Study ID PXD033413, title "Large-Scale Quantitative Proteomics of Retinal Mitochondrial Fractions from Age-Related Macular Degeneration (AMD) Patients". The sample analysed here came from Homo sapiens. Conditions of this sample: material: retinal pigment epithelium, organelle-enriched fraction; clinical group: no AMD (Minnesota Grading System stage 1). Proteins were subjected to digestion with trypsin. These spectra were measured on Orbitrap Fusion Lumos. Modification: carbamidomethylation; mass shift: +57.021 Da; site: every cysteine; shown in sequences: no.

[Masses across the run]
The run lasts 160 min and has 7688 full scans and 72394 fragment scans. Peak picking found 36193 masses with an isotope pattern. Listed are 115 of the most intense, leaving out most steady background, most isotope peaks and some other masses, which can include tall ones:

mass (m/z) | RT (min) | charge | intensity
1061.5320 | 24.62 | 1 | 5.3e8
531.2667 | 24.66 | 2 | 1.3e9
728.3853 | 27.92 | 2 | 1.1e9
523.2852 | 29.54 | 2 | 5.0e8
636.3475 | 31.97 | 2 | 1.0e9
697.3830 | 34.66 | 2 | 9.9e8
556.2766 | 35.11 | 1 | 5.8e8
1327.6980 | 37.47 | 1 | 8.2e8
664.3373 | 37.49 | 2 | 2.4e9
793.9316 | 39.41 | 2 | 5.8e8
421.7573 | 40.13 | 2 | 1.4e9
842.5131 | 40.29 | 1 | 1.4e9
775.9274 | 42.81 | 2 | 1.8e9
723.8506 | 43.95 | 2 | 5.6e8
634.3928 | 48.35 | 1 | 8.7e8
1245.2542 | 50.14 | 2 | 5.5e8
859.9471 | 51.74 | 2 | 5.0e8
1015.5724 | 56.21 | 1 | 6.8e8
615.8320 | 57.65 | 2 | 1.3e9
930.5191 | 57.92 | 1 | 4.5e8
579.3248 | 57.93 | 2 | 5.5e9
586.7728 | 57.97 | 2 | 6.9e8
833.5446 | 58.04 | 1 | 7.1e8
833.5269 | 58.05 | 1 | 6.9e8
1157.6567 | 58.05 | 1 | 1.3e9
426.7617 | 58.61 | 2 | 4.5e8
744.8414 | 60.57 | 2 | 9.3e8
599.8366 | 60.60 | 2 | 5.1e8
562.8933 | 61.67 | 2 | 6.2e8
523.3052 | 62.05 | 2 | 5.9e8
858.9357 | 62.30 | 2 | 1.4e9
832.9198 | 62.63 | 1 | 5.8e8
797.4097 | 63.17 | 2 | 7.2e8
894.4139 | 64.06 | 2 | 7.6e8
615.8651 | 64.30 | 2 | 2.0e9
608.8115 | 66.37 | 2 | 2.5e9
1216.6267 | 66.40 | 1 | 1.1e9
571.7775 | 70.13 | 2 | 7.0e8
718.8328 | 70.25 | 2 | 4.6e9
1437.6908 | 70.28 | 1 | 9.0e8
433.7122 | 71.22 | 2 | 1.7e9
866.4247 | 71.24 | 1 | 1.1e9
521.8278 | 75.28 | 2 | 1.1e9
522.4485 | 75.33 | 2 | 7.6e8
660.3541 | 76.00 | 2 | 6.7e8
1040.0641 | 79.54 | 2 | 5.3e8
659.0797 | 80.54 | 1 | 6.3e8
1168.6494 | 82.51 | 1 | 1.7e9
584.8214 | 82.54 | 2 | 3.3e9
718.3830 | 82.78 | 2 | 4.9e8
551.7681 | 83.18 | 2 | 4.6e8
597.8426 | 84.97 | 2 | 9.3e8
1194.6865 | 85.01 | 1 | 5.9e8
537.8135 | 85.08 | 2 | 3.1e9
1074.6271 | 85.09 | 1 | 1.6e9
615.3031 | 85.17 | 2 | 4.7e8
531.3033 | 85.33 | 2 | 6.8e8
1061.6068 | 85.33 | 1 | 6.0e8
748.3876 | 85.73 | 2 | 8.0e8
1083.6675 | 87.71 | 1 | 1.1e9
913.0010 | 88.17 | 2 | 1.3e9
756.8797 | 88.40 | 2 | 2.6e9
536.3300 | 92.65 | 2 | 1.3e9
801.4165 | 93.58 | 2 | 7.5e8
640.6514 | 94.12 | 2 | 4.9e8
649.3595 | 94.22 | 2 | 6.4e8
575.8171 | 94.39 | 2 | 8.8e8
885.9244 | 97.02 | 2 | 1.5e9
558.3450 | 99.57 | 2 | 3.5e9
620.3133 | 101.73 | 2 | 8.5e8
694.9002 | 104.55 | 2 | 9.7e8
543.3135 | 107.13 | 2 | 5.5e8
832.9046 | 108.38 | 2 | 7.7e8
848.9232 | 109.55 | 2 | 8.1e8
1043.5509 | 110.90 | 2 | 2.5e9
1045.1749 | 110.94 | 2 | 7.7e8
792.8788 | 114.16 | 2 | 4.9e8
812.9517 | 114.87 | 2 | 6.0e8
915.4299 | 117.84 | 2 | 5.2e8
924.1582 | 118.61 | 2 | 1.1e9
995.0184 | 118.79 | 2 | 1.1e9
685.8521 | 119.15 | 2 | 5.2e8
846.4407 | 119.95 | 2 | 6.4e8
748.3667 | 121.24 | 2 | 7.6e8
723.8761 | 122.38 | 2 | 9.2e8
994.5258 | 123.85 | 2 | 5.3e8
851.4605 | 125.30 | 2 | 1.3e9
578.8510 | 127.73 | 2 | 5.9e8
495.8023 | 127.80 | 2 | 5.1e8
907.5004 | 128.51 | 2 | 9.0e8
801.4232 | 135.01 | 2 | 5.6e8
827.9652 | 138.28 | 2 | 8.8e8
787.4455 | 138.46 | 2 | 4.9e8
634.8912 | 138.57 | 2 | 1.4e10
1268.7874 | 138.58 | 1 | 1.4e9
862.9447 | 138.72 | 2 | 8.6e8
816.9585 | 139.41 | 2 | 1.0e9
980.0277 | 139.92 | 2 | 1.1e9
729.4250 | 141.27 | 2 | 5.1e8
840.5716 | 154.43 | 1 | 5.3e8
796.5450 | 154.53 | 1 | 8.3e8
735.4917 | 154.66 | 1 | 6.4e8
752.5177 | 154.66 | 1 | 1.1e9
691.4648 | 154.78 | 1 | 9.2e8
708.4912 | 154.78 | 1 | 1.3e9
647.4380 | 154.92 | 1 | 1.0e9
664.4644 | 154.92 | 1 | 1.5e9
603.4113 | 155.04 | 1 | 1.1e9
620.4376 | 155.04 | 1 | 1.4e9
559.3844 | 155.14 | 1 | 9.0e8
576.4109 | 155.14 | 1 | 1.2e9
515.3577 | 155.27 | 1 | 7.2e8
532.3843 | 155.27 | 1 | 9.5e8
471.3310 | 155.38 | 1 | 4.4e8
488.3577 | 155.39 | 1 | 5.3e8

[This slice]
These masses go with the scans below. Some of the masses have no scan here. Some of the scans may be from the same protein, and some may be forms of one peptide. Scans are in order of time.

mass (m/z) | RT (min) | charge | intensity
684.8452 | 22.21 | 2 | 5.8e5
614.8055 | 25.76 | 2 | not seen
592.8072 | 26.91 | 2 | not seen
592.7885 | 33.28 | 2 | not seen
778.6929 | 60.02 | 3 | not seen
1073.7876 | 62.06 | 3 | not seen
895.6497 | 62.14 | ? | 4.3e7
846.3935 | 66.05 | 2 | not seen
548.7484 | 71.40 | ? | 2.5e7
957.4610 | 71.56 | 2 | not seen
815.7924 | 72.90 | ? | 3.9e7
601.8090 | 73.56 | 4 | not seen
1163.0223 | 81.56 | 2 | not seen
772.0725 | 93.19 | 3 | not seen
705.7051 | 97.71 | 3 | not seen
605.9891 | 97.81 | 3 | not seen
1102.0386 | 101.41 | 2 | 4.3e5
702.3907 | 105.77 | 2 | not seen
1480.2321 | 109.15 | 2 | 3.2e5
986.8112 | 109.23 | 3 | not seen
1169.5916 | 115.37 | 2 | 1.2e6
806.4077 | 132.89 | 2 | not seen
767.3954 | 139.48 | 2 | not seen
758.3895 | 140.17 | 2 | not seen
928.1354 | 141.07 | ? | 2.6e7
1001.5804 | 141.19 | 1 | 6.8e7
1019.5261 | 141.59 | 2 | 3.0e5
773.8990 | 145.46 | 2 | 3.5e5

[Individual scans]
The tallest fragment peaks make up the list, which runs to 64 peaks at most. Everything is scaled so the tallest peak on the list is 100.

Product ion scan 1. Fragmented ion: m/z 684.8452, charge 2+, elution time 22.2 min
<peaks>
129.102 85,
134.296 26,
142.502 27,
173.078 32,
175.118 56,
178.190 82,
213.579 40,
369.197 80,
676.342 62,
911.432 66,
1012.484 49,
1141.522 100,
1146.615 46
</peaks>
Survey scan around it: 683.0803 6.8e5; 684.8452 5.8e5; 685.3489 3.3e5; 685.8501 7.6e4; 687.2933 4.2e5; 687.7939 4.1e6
Best match: KVETGQIEN[+0.9840]GHR, probability 90%
Protein: Tetratricopeptide repeat protein 17 (TTC17, Q96AE7)
Peak identities: 1141.522 = y10+; 369.197 = y3+; 911.432 = y8+; 676.342 = parent-NH3++; 175.118 = y1+; 1012.484 = y9+

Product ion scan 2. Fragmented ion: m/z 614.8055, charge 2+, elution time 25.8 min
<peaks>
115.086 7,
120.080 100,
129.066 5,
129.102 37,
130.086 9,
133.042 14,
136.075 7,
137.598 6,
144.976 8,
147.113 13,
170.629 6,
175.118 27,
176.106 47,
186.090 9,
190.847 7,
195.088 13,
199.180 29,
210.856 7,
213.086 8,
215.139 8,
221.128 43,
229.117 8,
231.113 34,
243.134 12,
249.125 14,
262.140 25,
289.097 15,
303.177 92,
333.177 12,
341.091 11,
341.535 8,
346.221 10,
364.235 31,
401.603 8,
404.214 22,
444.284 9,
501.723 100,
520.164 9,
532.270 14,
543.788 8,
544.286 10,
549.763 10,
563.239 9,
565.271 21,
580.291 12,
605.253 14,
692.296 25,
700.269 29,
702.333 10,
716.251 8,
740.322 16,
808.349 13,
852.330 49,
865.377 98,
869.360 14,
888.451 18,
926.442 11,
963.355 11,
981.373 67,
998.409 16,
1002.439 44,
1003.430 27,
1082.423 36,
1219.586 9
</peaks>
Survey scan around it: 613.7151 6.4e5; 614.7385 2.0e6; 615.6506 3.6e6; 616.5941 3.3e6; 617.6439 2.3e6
Best match: IIHGQDFDQR, probability 99%
Protein: Guanine nucleotide-binding protein subunit alpha-13 (GNA13, Q14344)
Peak identities: 120.080 = imm F; 501.723 = y8++; 865.377 = y7+; 303.177 = y2+; 1002.439 = y8+; 364.235 = b3+; 199.180 = a2+; 175.118 = y1+; 565.271 = y4+; 195.088 = internal HG; 808.349 = y6+; 926.442 = b8+; 346.221 = b3-H2O+

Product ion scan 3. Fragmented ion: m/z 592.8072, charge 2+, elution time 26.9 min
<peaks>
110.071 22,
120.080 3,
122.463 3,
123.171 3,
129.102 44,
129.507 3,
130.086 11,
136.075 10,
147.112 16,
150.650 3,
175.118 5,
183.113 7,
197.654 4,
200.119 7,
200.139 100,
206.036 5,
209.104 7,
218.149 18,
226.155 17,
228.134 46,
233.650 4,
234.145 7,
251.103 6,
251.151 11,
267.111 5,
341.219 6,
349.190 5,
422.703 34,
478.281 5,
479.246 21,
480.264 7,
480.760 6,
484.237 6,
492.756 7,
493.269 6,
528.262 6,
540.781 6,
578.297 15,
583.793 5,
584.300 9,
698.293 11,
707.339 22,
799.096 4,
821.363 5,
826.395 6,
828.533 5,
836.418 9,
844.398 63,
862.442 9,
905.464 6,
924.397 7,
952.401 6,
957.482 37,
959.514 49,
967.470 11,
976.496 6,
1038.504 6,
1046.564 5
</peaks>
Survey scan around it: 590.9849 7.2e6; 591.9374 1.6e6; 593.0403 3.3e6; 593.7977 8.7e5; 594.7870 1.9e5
Best match: NIIHETQMAK, probability 99%
Protein: Tetratricopeptide repeat protein 17 (TTC17, Q96AE7)
Peak identities: 200.139 = a2+; 844.398 = y7+; 228.134 = b2+; 129.102 = y1-H2O+; 957.482 = y8+; 422.703 = y7++; 110.071 = imm H; 707.339 = y6+; 479.246 = y8++; 218.149 = y2+; 147.112 = y1+; 578.297 = y5+; 130.086 = y1-NH3+; 251.151 = internal IH; 967.470 = b8+; 584.300 = parent-NH3++; 836.418 = b7+; 826.395 = y7-H2O+; 341.219 = b3+; 484.237 = b8++; 1038.504 = b9+; 478.281 = b4+; 349.190 = y3+; 267.111 = internal HE

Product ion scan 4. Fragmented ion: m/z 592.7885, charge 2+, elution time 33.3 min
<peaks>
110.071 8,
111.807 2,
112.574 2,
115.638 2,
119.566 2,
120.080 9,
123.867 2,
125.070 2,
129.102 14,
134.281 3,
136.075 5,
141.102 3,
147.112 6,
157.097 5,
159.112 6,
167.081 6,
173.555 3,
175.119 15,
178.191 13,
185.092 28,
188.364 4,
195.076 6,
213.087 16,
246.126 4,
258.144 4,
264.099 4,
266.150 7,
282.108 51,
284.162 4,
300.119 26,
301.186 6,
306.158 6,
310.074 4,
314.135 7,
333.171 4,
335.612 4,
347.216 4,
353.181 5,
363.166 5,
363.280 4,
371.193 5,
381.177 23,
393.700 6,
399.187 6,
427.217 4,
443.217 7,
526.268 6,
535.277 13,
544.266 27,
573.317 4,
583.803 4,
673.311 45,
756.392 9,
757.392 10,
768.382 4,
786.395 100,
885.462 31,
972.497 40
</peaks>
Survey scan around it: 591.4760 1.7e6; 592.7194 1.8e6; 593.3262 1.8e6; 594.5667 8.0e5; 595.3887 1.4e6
Best match: DPSVIETHMR, probability 99%
Protein: Glycoprotein endo-alpha-1,2-mannosidase (MANEA, Q5SRI9)
Peak identities: 786.395 = y6+; 282.108 = b3-H2O+; 673.311 = y5+; 972.497 = y8+; 885.462 = y7+; 185.092 = a2+; 544.266 = y4+; 300.119 = b3+; 381.177 = b4-H2O+; 213.087 = b2+; 175.119 = y1+; 535.277 = y9++; 110.071 = imm H; 266.150 = internal PSV-H2O; 443.217 = y3+; 526.268 = y9-H2O++; 399.187 = b4+; 393.700 = y6++; 306.158 = y2+; 195.076 = b2-H2O+; 371.193 = a4+; 284.162 = internal PSV; 768.382 = y6-H2O+

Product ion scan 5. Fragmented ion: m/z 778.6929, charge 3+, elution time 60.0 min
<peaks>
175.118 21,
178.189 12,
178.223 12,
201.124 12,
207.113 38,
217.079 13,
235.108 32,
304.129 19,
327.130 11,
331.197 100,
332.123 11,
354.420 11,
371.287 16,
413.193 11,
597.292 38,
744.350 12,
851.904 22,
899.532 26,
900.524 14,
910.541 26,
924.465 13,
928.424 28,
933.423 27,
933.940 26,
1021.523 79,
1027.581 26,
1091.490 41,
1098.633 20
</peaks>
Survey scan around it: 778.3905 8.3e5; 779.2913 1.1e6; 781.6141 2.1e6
Best match: FSSFYSQSQNHPVLDMGPHR, probability 90%
Protein: Cullin-9 (CUL9, Q8IWT3)
Peak identities: 1021.523 = y9+; 207.113 = a2+; 597.292 = y5+; 235.108 = b2+; 933.423 = y16++; 851.904 = y15++; 175.118 = y1+; 304.129 = b3-H2O+; 924.465 = y8+; 744.350 = y13++

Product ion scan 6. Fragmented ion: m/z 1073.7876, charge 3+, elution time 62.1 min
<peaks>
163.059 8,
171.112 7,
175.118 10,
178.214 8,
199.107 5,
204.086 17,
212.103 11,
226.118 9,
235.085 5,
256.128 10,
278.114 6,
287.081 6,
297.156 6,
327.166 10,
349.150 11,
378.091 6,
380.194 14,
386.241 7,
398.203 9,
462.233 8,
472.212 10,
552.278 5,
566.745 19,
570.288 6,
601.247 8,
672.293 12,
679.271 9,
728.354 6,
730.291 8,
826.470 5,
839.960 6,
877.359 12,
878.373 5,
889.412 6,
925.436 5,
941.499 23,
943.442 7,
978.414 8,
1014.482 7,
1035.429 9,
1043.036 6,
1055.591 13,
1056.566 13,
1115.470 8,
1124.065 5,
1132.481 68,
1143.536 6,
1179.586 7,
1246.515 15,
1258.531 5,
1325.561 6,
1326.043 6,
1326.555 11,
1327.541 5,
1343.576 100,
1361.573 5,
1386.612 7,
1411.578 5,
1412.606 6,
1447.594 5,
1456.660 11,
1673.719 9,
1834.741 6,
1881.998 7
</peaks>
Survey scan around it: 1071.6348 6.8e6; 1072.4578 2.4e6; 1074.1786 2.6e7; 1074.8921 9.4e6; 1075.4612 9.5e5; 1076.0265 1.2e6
Best match: TPGAATASASGAAEDGACGCLPNPGTFEECHR, probability 99%
Protein: Mitochondrial import receptor subunit TOM40 homolog (TOMM40, O96008)
Peak identities: 1343.576 = y11+; 1132.481 = y9+; 566.745 = y9++; 1246.515 = y10+; 380.194 = b5-H2O+; 877.359 = y6+; 672.293 = y11++; 1456.660 = y12+; 212.103 = internal PN; 1326.555 = y11-NH3+; 256.128 = b3+; 472.212 = y3+; 327.166 = b4+; 175.118 = y1+; 398.203 = b5+; 1673.719 = y14+; 1035.429 = y8+; 226.118 = internal PGA; 978.414 = y7+; 730.291 = y5+; 601.247 = y4+; 943.442 = b12+; 1014.482 = b13+; 171.112 = a2+; 1386.612 = b17+; 297.156 = internal PGAA; 570.288 = b7+; 728.354 = b9+; 1143.536 = b14+; 378.091 = internal CGC; 552.278 = b7-H2O+; 925.436 = b12-H2O+; 199.107 = b2+; 1411.578 = y27++

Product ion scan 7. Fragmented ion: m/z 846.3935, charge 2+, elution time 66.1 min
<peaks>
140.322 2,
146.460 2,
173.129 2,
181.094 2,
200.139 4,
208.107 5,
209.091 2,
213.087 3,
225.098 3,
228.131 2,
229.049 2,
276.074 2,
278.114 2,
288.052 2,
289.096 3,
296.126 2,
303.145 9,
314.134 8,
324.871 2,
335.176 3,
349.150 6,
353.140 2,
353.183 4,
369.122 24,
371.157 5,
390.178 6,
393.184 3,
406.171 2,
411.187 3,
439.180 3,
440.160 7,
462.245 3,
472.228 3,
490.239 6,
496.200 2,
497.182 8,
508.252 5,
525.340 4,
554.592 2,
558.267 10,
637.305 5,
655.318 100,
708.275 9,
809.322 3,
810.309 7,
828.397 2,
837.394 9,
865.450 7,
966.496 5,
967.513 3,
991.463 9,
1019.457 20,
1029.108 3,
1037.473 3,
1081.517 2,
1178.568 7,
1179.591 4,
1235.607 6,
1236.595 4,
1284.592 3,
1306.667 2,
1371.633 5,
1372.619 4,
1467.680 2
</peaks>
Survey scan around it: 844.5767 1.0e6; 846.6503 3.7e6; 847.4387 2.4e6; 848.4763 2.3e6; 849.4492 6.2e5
Best match: QPCAGPDTPIPPASHF, probability 99%
Protein: Inositol polyphosphate 5-phosphatase K (INPP5K, Q9BT40)
Peak identities: 655.318 = y6+; 369.122 = b3-NH3+; 1019.457 = b10-H2O+; 558.267 = y5+; 708.275 = b7-H2O+; 303.145 = y2+; 837.394 = parent-H2O++; 497.182 = b5-NH3+; 314.134 = internal PDT; 810.309 = b8-NH3+; 1178.568 = y11+; 865.450 = y8+; 440.160 = b4-NH3+; 390.178 = y3+; 490.239 = internal PPASH; 1235.607 = y12+; 1371.633 = b14-H2O+; 208.107 = b2-H2O+; 371.157 = internal GPDT; 637.305 = y6-H2O+; 966.496 = y9+; 1372.619 = b14-NH3+; 353.183 = internal PPAS; 1037.473 = b10+; 289.096 = internal CAG; 809.322 = b8-H2O+; 439.180 = b4-H2O+; 411.187 = internal PDTP; 225.098 = internal SH; 213.087 = internal PD; 1284.592 = b13-H2O+; 393.184 = internal PASH; 496.200 = b5-H2O+; 1081.517 = y10+; 209.091 = b2-NH3+

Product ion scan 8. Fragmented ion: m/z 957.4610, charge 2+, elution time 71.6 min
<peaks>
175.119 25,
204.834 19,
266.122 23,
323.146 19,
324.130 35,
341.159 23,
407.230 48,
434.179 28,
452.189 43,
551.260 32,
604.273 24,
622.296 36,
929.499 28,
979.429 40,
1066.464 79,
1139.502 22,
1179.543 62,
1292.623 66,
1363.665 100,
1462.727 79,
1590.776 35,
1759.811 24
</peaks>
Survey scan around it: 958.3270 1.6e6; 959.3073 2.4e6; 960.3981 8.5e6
Best match: EGHQVALLSGEMMVEQR, probability 99%
Protein: ATP-dependent RNA helicase DDX19A (DDX19A, Q9NUU7) (or a close relative)
Peak identities: 1363.665 = y12+; 1462.727 = y13+; 1066.464 = y9+; 1292.623 = y11+; 1179.543 = y10+; 452.189 = b4+; 979.429 = y8+; 622.296 = b6+; 1590.776 = y14+; 324.130 = b3+; 551.260 = b5+; 434.179 = b4-H2O+; 175.119 = y1+; 604.273 = b6-H2O+; 266.122 = internal HQ; 323.146 = internal GHQ

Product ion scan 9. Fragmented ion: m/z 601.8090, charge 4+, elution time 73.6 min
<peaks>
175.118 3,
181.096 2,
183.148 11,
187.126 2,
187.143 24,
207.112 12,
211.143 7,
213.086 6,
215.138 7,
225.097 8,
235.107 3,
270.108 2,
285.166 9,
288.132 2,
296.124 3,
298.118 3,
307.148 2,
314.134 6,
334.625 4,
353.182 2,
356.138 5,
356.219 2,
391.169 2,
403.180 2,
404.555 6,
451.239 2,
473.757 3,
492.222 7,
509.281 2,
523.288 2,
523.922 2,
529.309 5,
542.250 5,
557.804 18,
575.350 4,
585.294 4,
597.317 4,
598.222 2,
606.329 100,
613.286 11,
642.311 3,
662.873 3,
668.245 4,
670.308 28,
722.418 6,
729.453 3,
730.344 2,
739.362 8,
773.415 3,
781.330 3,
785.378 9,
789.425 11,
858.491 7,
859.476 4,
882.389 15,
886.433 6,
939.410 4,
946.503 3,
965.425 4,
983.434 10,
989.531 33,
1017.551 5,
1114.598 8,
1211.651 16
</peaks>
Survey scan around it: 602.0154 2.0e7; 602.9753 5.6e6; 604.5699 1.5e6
Best match: RQPCAGPDTPIPPASHFSLSLR, probability 99%
Protein: Inositol polyphosphate 5-phosphatase K (INPP5K, Q9BT40)
Peak identities: 606.329 = y11++; 670.308 = b6+; 557.804 = y10++; 1211.651 = y11+; 882.389 = b8+; 207.112 = internal FS-CO; 613.286 = b5+; 183.148 = internal PI-CO; 983.434 = b9+; 285.166 = b2+; 225.097 = internal SH; 1114.598 = y10+; 492.222 = b9++; 211.143 = internal PI; 404.555 = y11+++; 722.418 = y6+; 213.086 = internal PD; 314.134 = internal PDT; 1017.551 = y9+; 542.250 = b4+; 585.294 = a5+; 575.350 = y5+; 859.476 = y7+; 965.425 = b9-H2O+; 946.503 = y8+; 175.118 = y1+; 473.757 = y8++; 642.311 = a6+; 296.124 = internal PDT-H2O; 662.873 = y12++; 235.107 = internal FS; 307.148 = b5++; 270.108 = internal GPD; 353.182 = internal PPAS; 509.281 = y9++

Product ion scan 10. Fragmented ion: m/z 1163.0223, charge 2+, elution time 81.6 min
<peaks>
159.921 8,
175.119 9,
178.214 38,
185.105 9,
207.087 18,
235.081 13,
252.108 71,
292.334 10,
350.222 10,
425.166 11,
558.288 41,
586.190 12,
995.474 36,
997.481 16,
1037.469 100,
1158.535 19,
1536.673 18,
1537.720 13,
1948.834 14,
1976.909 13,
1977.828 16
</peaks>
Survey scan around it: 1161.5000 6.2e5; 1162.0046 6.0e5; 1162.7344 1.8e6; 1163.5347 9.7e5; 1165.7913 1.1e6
Best match: HNPPDDIGSSFYPELGSYSSR, probability 90%
Protein: Glycoprotein endo-alpha-1,2-mannosidase (MANEA, Q5SRI9)
Peak identities: 1037.469 = y19++; 252.108 = b2+; 995.474 = y9+; 1158.535 = y10+; 1536.673 = y14+; 235.081 = b2-NH3+; 425.166 = internal PPDD; 175.119 = y1+

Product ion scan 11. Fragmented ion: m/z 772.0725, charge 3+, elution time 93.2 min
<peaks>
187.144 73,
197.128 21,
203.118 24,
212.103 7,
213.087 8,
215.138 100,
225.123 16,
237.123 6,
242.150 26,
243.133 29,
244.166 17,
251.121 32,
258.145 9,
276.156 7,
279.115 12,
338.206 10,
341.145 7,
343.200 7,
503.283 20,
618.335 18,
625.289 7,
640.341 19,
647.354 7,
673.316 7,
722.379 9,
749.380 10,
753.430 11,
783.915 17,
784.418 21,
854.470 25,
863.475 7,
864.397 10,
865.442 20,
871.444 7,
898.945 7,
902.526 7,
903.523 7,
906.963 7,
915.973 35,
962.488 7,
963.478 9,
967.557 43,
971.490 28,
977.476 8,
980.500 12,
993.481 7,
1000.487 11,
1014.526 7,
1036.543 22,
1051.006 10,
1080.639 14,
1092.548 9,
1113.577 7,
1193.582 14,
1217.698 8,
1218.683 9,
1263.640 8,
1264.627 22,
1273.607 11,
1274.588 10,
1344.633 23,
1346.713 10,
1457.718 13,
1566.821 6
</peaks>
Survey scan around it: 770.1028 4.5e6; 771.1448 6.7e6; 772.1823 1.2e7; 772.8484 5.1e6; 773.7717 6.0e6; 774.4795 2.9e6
Best match: EILQTYGYEHILTLHNLEK, probability 99%
Protein: Vacuolar protein sorting-associated protein 33A (VPS33A, Q96AX1)
Peak identities: 215.138 = a2+; 967.557 = y8+; 915.973 = y15++; 243.133 = b2+; 971.490 = y16-NH3++; 242.150 = internal LQ; 854.470 = y7+; 1036.543 = y17++; 784.418 = y13++ isotope; 865.442 = y14++; 503.283 = y4+; 640.341 = y5+; 783.915 = y13++; 225.123 = b2-H2O+; 1080.639 = y9+; 753.430 = y6+; 338.206 = b3-H2O+; 963.478 = b16++; 258.145 = y2-H2O+; 1217.698 = y10+; 276.156 = y2+; 906.963 = y15-H2O++; 1566.821 = y13+

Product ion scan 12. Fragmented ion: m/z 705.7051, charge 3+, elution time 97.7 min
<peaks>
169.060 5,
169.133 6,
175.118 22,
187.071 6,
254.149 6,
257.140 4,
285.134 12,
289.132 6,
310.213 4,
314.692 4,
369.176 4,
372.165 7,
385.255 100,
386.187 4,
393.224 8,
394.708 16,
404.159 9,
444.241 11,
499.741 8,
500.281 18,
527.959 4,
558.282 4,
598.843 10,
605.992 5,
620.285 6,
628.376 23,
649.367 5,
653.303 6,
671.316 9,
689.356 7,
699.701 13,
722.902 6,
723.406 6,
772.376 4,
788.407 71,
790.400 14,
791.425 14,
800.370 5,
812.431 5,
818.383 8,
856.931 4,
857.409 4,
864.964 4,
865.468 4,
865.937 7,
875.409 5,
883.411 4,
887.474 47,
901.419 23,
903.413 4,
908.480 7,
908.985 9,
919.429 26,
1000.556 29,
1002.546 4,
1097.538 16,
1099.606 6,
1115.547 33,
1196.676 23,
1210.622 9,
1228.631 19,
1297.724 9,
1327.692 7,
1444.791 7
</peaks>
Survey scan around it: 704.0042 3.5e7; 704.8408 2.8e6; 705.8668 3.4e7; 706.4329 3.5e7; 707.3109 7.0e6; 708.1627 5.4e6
Best match: EGISFHFTPVLVCKDPIR, probability 99%
Protein: ADP-dependent glucokinase (ADPGK, Q9BRR6)
Peak identities: 385.255 = y3+; 788.407 = y6+; 887.474 = y7+; 1115.547 = b10+; 1000.556 = y8+; 919.429 = b8+; 901.419 = b8-H2O+; 628.376 = y5+; 1196.676 = y10+; 175.118 = y1+; 1228.631 = b11+; 500.281 = y4+; 394.708 = y6++; 1097.538 = b10-H2O+; 791.425 = y13++; 699.701 = parent-H2O+++; 285.134 = internal FH; 444.241 = y7++; 598.843 = y10++; 1297.724 = y11+; 1210.622 = b11-H2O+; 404.159 = internal CKD; 671.316 = b6+; 908.985 = y15++ isotope; 818.383 = b7+; 499.741 = b9-H2O++; 1327.692 = b12+; 1444.791 = y12+; 865.937 = b15++; 372.165 = internal SFH; 908.480 = y15++; 289.132 = internal CK; 723.406 = y12++ isotope; 187.071 = b2+; 722.902 = y12++; 653.303 = b6-H2O+; 800.370 = b7-H2O+; 605.992 = y15+++; 169.060 = b2-H2O+; 649.367 = y11++; 865.468 = y14++ isotope; 857.409 = b15-NH3++; 369.176 = b4-H2O+; 856.931 = b15-H2O++; 558.282 = b10++; 310.213 = internal PVL; 864.964 = y14++; 257.140 = internal FH-CO; 314.692 = y5++

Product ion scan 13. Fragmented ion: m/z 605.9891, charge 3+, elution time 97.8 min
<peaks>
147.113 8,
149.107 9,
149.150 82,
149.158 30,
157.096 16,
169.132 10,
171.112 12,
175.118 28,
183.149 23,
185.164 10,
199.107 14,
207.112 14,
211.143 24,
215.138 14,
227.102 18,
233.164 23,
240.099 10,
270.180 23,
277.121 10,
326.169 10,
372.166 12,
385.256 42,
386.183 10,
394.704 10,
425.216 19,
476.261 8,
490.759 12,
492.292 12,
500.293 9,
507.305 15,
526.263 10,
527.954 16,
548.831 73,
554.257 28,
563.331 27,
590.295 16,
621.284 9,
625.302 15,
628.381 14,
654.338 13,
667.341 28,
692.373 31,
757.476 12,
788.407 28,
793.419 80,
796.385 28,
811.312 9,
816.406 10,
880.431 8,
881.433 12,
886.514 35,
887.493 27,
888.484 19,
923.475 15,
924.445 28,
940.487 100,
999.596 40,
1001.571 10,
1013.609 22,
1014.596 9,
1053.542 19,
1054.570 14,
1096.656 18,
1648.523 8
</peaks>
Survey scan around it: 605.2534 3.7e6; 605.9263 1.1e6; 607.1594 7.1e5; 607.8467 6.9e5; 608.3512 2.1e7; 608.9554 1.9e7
Compared with scan 12, the neutral mass is about 299.15 Da lighter. Shared peaks include scan 12's y1+, y3+, y5+, y6+, y6++ and y7+. Moved by the same mass: that scan's b6+ to 372.166 (b3+ here), b10+ to 816.406 (b7+ here).
Best match: SFHFTPVLVCKDPIR, probability 90%
Protein: ADP-dependent glucokinase (ADPGK, Q9BRR6)
Peak identities: 385.256 = y3+; 788.407 = y6+; 175.118 = y1+; 887.493 = y7+; 527.954 = y13+++; 207.112 = a2+; 628.381 = y5+; 372.166 = b3+; 816.406 = b7+; 394.704 = y6++

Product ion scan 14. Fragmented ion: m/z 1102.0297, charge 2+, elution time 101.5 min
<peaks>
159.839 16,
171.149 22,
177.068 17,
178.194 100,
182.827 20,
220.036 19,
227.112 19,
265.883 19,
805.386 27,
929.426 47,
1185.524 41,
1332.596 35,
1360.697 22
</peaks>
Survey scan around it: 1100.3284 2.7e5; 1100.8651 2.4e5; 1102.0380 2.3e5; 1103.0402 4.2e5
Best match: VVFPNNSIFHQDWEEVSR, probability 60%
Protein: Phospholipid-transporting ATPase VB (ATP10B, O94823), if the peptide is right
Peak identities: 929.426 = y15++; 1185.524 = y9+; 1332.596 = y10+; 805.386 = y6+; 171.149 = a2+

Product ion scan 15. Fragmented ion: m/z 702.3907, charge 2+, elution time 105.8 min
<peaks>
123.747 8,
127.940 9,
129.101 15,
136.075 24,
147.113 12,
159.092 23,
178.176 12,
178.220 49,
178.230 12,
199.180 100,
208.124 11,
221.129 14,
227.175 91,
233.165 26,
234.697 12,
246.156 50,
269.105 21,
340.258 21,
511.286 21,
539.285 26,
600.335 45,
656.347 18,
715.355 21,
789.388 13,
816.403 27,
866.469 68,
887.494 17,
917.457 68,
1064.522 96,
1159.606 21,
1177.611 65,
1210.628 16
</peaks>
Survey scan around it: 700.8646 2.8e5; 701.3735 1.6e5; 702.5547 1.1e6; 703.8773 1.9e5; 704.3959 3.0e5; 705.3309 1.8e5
Best match: ILLFTTDGPEGLK, probability 99%
Protein: Beta-galactosidase-1-like protein (GLB1L, Q6UWU2)
Peak identities: 199.180 = a2+; 1064.522 = y10+; 227.175 = b2+; 917.457 = y9+; 1177.611 = y11+; 600.335 = y6+; 816.403 = y8+; 1159.606 = y11-H2O+; 340.258 = b3+; 715.355 = y7+; 129.101 = y1-H2O+; 147.113 = y1+

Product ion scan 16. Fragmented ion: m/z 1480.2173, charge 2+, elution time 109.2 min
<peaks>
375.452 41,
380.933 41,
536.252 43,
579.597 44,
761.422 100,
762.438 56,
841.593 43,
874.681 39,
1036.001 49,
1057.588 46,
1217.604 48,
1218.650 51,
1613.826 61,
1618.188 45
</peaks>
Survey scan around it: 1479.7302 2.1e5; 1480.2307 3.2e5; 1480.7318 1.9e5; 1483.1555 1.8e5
Best match: IEQNLVLNCTCPIADCPAQPTGAFIR picked at isotope +1, probability 60%
Protein: Cullin-9 (CUL9, Q8IWT3), if the peptide is right
Peak identities: 761.422 = y7+; 1613.826 = y15+; 1217.604 = y11+; 1057.588 = y10+

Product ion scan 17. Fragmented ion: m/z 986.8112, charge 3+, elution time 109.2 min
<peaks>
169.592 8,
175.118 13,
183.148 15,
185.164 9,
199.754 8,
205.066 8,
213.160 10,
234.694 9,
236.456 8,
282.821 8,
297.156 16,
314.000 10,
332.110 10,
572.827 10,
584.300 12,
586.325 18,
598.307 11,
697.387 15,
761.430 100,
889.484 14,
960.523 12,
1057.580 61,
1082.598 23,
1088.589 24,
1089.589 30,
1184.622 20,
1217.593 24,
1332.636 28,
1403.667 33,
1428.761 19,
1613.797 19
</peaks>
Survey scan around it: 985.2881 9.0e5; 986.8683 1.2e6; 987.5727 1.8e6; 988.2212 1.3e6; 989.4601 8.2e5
Best match: IEQNLVLNCTCPIADCPAQPTGAFIR, probability 90%
Protein: Cullin-9 (CUL9, Q8IWT3)
Peak identities: 761.430 = y7+; 1057.580 = y10+; 1403.667 = y13+; 1332.636 = y12+; 1217.593 = y11+; 1613.797 = y15+; 297.156 = internal PAQ; 697.387 = b6+; 889.484 = y8+; 175.118 = y1+; 960.523 = y9+; 213.160 = internal LV; 185.164 = internal LV-CO

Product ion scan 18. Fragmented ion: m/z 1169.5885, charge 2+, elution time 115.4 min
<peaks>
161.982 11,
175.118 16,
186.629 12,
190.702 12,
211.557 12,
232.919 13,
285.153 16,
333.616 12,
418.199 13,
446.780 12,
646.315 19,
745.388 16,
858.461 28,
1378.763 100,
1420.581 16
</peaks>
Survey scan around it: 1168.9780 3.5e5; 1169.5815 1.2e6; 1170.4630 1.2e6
Best match: GQVFDQNGNPLPNVIVEVQDR, probability 90%
Protein: Carboxypeptidase M (CPM, P14384)
Peak identities: 1378.763 = y12+; 858.461 = y7+; 646.315 = y5+; 745.388 = y6+; 285.153 = b3+; 175.118 = y1+; 418.199 = y3+

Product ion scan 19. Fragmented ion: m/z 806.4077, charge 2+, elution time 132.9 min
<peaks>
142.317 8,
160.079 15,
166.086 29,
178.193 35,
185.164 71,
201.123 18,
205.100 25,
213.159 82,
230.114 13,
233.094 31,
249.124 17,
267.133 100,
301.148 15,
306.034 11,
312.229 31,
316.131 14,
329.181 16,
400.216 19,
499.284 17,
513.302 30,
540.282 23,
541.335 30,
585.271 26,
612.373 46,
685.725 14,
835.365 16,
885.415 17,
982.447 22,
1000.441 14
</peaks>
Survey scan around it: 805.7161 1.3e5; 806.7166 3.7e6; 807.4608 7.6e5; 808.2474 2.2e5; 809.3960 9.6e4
Best match: VIVTGAAPMSTSVMTF, probability 90%
Protein: Long-chain-fatty-acid--CoA ligase 5 (ACSL5, Q9ULC5)
Peak identities: 267.133 = y2+; 213.159 = b2+; 185.164 = a2+; 612.373 = b7+; 233.094 = internal MT; 312.229 = b3+; 541.335 = b6+; 166.086 = y1+; 205.100 = internal MT-CO; 982.447 = y9-H2O+; 201.123 = internal VT; 249.124 = y2-H2O+; 329.181 = internal VTGA; 301.148 = internal TGAA; 1000.441 = y9+; 316.131 = internal PMS; 230.114 = internal TGA

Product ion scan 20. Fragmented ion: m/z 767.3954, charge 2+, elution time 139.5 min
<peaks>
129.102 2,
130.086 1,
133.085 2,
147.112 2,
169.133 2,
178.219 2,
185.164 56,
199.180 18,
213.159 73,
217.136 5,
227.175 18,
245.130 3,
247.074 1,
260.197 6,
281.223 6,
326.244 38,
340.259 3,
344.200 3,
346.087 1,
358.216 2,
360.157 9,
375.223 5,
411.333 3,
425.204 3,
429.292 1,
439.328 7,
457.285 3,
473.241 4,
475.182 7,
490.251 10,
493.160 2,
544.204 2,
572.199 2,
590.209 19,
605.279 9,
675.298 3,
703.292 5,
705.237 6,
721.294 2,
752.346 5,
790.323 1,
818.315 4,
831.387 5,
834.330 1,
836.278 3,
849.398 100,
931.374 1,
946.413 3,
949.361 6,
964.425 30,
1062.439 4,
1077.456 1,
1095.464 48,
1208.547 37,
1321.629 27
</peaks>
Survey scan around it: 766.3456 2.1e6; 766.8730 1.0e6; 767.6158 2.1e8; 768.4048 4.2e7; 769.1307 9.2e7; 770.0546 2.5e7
Best match: VIILMDPFDDDLK, probability 99%
Protein: Long-chain-fatty-acid--CoA ligase 5 (ACSL5, Q9ULC5)
Peak identities: 849.398 = y7+; 213.159 = b2+; 185.164 = a2+; 1095.464 = y9+; 326.244 = b3+; 1208.547 = y10+; 964.425 = y8+; 1321.629 = y11+; 590.209 = internal PFDDD; 199.180 = internal II-CO; 227.175 = internal II; 490.251 = y4+; 605.279 = y5+; 360.157 = internal LMD; 475.182 = internal DPFD; 439.328 = b4+; 260.197 = y2+; 375.223 = y3+; 831.387 = y7-H2O+; 703.292 = internal PFDDDL; 217.136 = internal LM-CO; 752.346 = y6+; 473.241 = internal ILMD; 340.259 = internal IIL; 245.130 = internal LM; 411.333 = a4+; 946.413 = y8-H2O+; 425.204 = y7++; 358.216 = internal ILM; 147.112 = y1+; 129.102 = y1-H2O+; 493.160 = internal FDDD; 346.087 = internal DDD; 130.086 = y1-NH3+; 247.074 = internal MD; 1077.456 = y9-H2O+

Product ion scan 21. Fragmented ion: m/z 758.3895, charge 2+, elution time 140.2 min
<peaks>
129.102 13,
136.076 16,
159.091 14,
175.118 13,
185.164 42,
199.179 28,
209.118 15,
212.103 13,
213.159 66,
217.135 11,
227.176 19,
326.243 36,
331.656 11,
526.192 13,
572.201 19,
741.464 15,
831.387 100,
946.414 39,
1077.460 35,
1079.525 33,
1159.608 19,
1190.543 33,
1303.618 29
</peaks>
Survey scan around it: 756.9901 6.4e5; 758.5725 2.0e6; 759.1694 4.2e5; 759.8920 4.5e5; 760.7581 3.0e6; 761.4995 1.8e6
Best match: VIILMDPFD[-18.0106]DDLK, probability 15%; or VIILMDPFDD[-18.0106]DLK, probability 15%; or VIILMDPFDDD[-18.0106]LK, probability 15%
The peaks do not settle the modification site.
Protein: Long-chain-fatty-acid--CoA ligase 5 (ACSL5, Q9ULC5), if the peptide is right
Peak identities for the first candidate: 831.387 = y7+; 213.159 = b2+; 185.164 = a2+; 946.414 = y8+; 326.243 = b3+; 1077.460 = y9+; 1190.543 = y10+; 1303.618 = y11+; 199.179 = internal II-CO; 227.176 = internal II; 572.201 = internal PFD[-18.0106]DD; 129.102 = y1-H2O+

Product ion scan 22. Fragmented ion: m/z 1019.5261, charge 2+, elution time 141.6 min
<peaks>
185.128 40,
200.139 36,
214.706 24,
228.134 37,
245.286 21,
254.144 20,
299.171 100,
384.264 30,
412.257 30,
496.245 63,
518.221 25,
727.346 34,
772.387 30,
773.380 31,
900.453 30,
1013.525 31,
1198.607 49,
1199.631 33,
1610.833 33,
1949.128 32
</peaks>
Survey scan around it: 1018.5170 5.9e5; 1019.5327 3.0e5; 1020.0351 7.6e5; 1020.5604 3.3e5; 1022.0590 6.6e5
Best match: ALNIAEDLGQIQYIFSDK, probability 85%
Protein: Phospholipid-transporting ATPase VB (ATP10B, O94823) (or a close relative)
Peak identities: 299.171 = b3+; 496.245 = y4+; 1198.607 = y10+; 185.128 = b2+; 228.134 = internal LN; 200.139 = internal LN-CO; 1013.525 = y8+; 412.257 = b4+; 772.387 = y6+; 900.453 = y7+

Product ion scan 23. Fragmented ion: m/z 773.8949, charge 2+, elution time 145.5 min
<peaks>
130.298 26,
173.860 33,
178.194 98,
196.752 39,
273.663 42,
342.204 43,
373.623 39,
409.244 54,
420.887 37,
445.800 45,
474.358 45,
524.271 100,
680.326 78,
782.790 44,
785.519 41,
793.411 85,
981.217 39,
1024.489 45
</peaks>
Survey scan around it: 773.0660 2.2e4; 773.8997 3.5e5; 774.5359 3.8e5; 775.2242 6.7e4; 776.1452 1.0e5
Best match: [-17.0265]-QAIIDMVLATEMTK, probability 90%
Protein: High affinity cAMP-specific and IBMX-insensitive 3',5'-cyclic phosphodiesterase 8B (PDE8B, O95263)
Peak identities: 524.271 = b5+; 793.411 = y7+; 680.326 = y6+; 409.244 = b4+; 342.204 = internal IID

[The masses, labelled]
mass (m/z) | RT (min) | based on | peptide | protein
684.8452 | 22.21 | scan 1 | KVETGQIEN[+0.9840]GHR | TTC17
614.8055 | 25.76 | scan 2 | IIHGQDFDQR | GNA13
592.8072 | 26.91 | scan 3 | NIIHETQMAK | TTC17
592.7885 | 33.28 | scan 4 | DPSVIETHMR | MANEA
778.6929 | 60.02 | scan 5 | FSSFYSQSQNHPVLDMGPHR | CUL9
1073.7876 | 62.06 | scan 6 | TPGAATASASGAAEDGACGCLPNPGTFEECHR | TOMM40
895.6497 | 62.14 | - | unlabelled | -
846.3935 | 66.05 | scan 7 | QPCAGPDTPIPPASHF | INPP5K
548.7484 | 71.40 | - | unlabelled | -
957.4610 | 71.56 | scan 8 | EGHQVALLSGEMMVEQR | DDX19A (or a close relative)
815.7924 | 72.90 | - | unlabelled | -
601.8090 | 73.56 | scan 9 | RQPCAGPDTPIPPASHFSLSLR | INPP5K
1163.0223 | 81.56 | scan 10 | HNPPDDIGSSFYPELGSYSSR | MANEA
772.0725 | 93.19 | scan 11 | EILQTYGYEHILTLHNLEK | VPS33A
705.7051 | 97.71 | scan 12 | EGISFHFTPVLVCKDPIR | ADPGK
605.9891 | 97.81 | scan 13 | SFHFTPVLVCKDPIR | ADPGK
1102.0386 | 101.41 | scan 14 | VVFPNNSIFHQDWEEVSR (uncertain) | ATP10B, if the peptide is right
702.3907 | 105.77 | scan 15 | ILLFTTDGPEGLK | GLB1L
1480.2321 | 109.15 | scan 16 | IEQNLVLNCTCPIADCPAQPTGAFIR picked at isotope +1 (uncertain) | CUL9, if the peptide is right
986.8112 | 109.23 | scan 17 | IEQNLVLNCTCPIADCPAQPTGAFIR | CUL9
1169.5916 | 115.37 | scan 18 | GQVFDQNGNPLPNVIVEVQDR | CPM
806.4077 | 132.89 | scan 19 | VIVTGAAPMSTSVMTF | ACSL5
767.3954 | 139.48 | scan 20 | VIILMDPFDDDLK | ACSL5
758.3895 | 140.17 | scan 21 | VIILMDPFD[-18.0106]DDLK (only a guess) | ACSL5, if the peptide is right
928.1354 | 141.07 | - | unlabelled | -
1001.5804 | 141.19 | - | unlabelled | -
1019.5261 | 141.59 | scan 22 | ALNIAEDLGQIQYIFSDK | ATP10B (or a close relative)
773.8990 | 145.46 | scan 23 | [-17.0265]-QAIIDMVLATEMTK | PDE8B

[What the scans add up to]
- Scans 1 and 3: 2 peptides of Tetratricopeptide repeat protein 17 (TTC17, Q96AE7). These scans cover residues 393-402 and 859-870 of its 1141 residues.
- Scans 4 and 10: 2 peptides of Glycoprotein endo-alpha-1,2-mannosidase (MANEA, Q5SRI9). These scans cover residues 144-174 of its 462 residues.
- Scans 5 and 17: 2 peptides of Cullin-9 (CUL9, Q8IWT3). These scans cover residues 1731-1750 and 2105-2130 of its 2517 residues. Scan 16 may belong here too.
- Scans 7 and 9: 2 peptides of Inositol polyphosphate 5-phosphatase K (INPP5K, Q9BT40). These scans cover residues 277-298 of its 448 residues.
- Scans 12 and 13: 2 peptides of ADP-dependent glucokinase (ADPGK, Q9BRR6). These scans cover residues 458-475 of its 497 residues.
- Scans 19 and 20: 2 peptides of Long-chain-fatty-acid--CoA ligase 5 (ACSL5, Q9ULC5). These scans cover residues 208-220 and 415-430 of its 683 residues. Scan 21 may belong here too.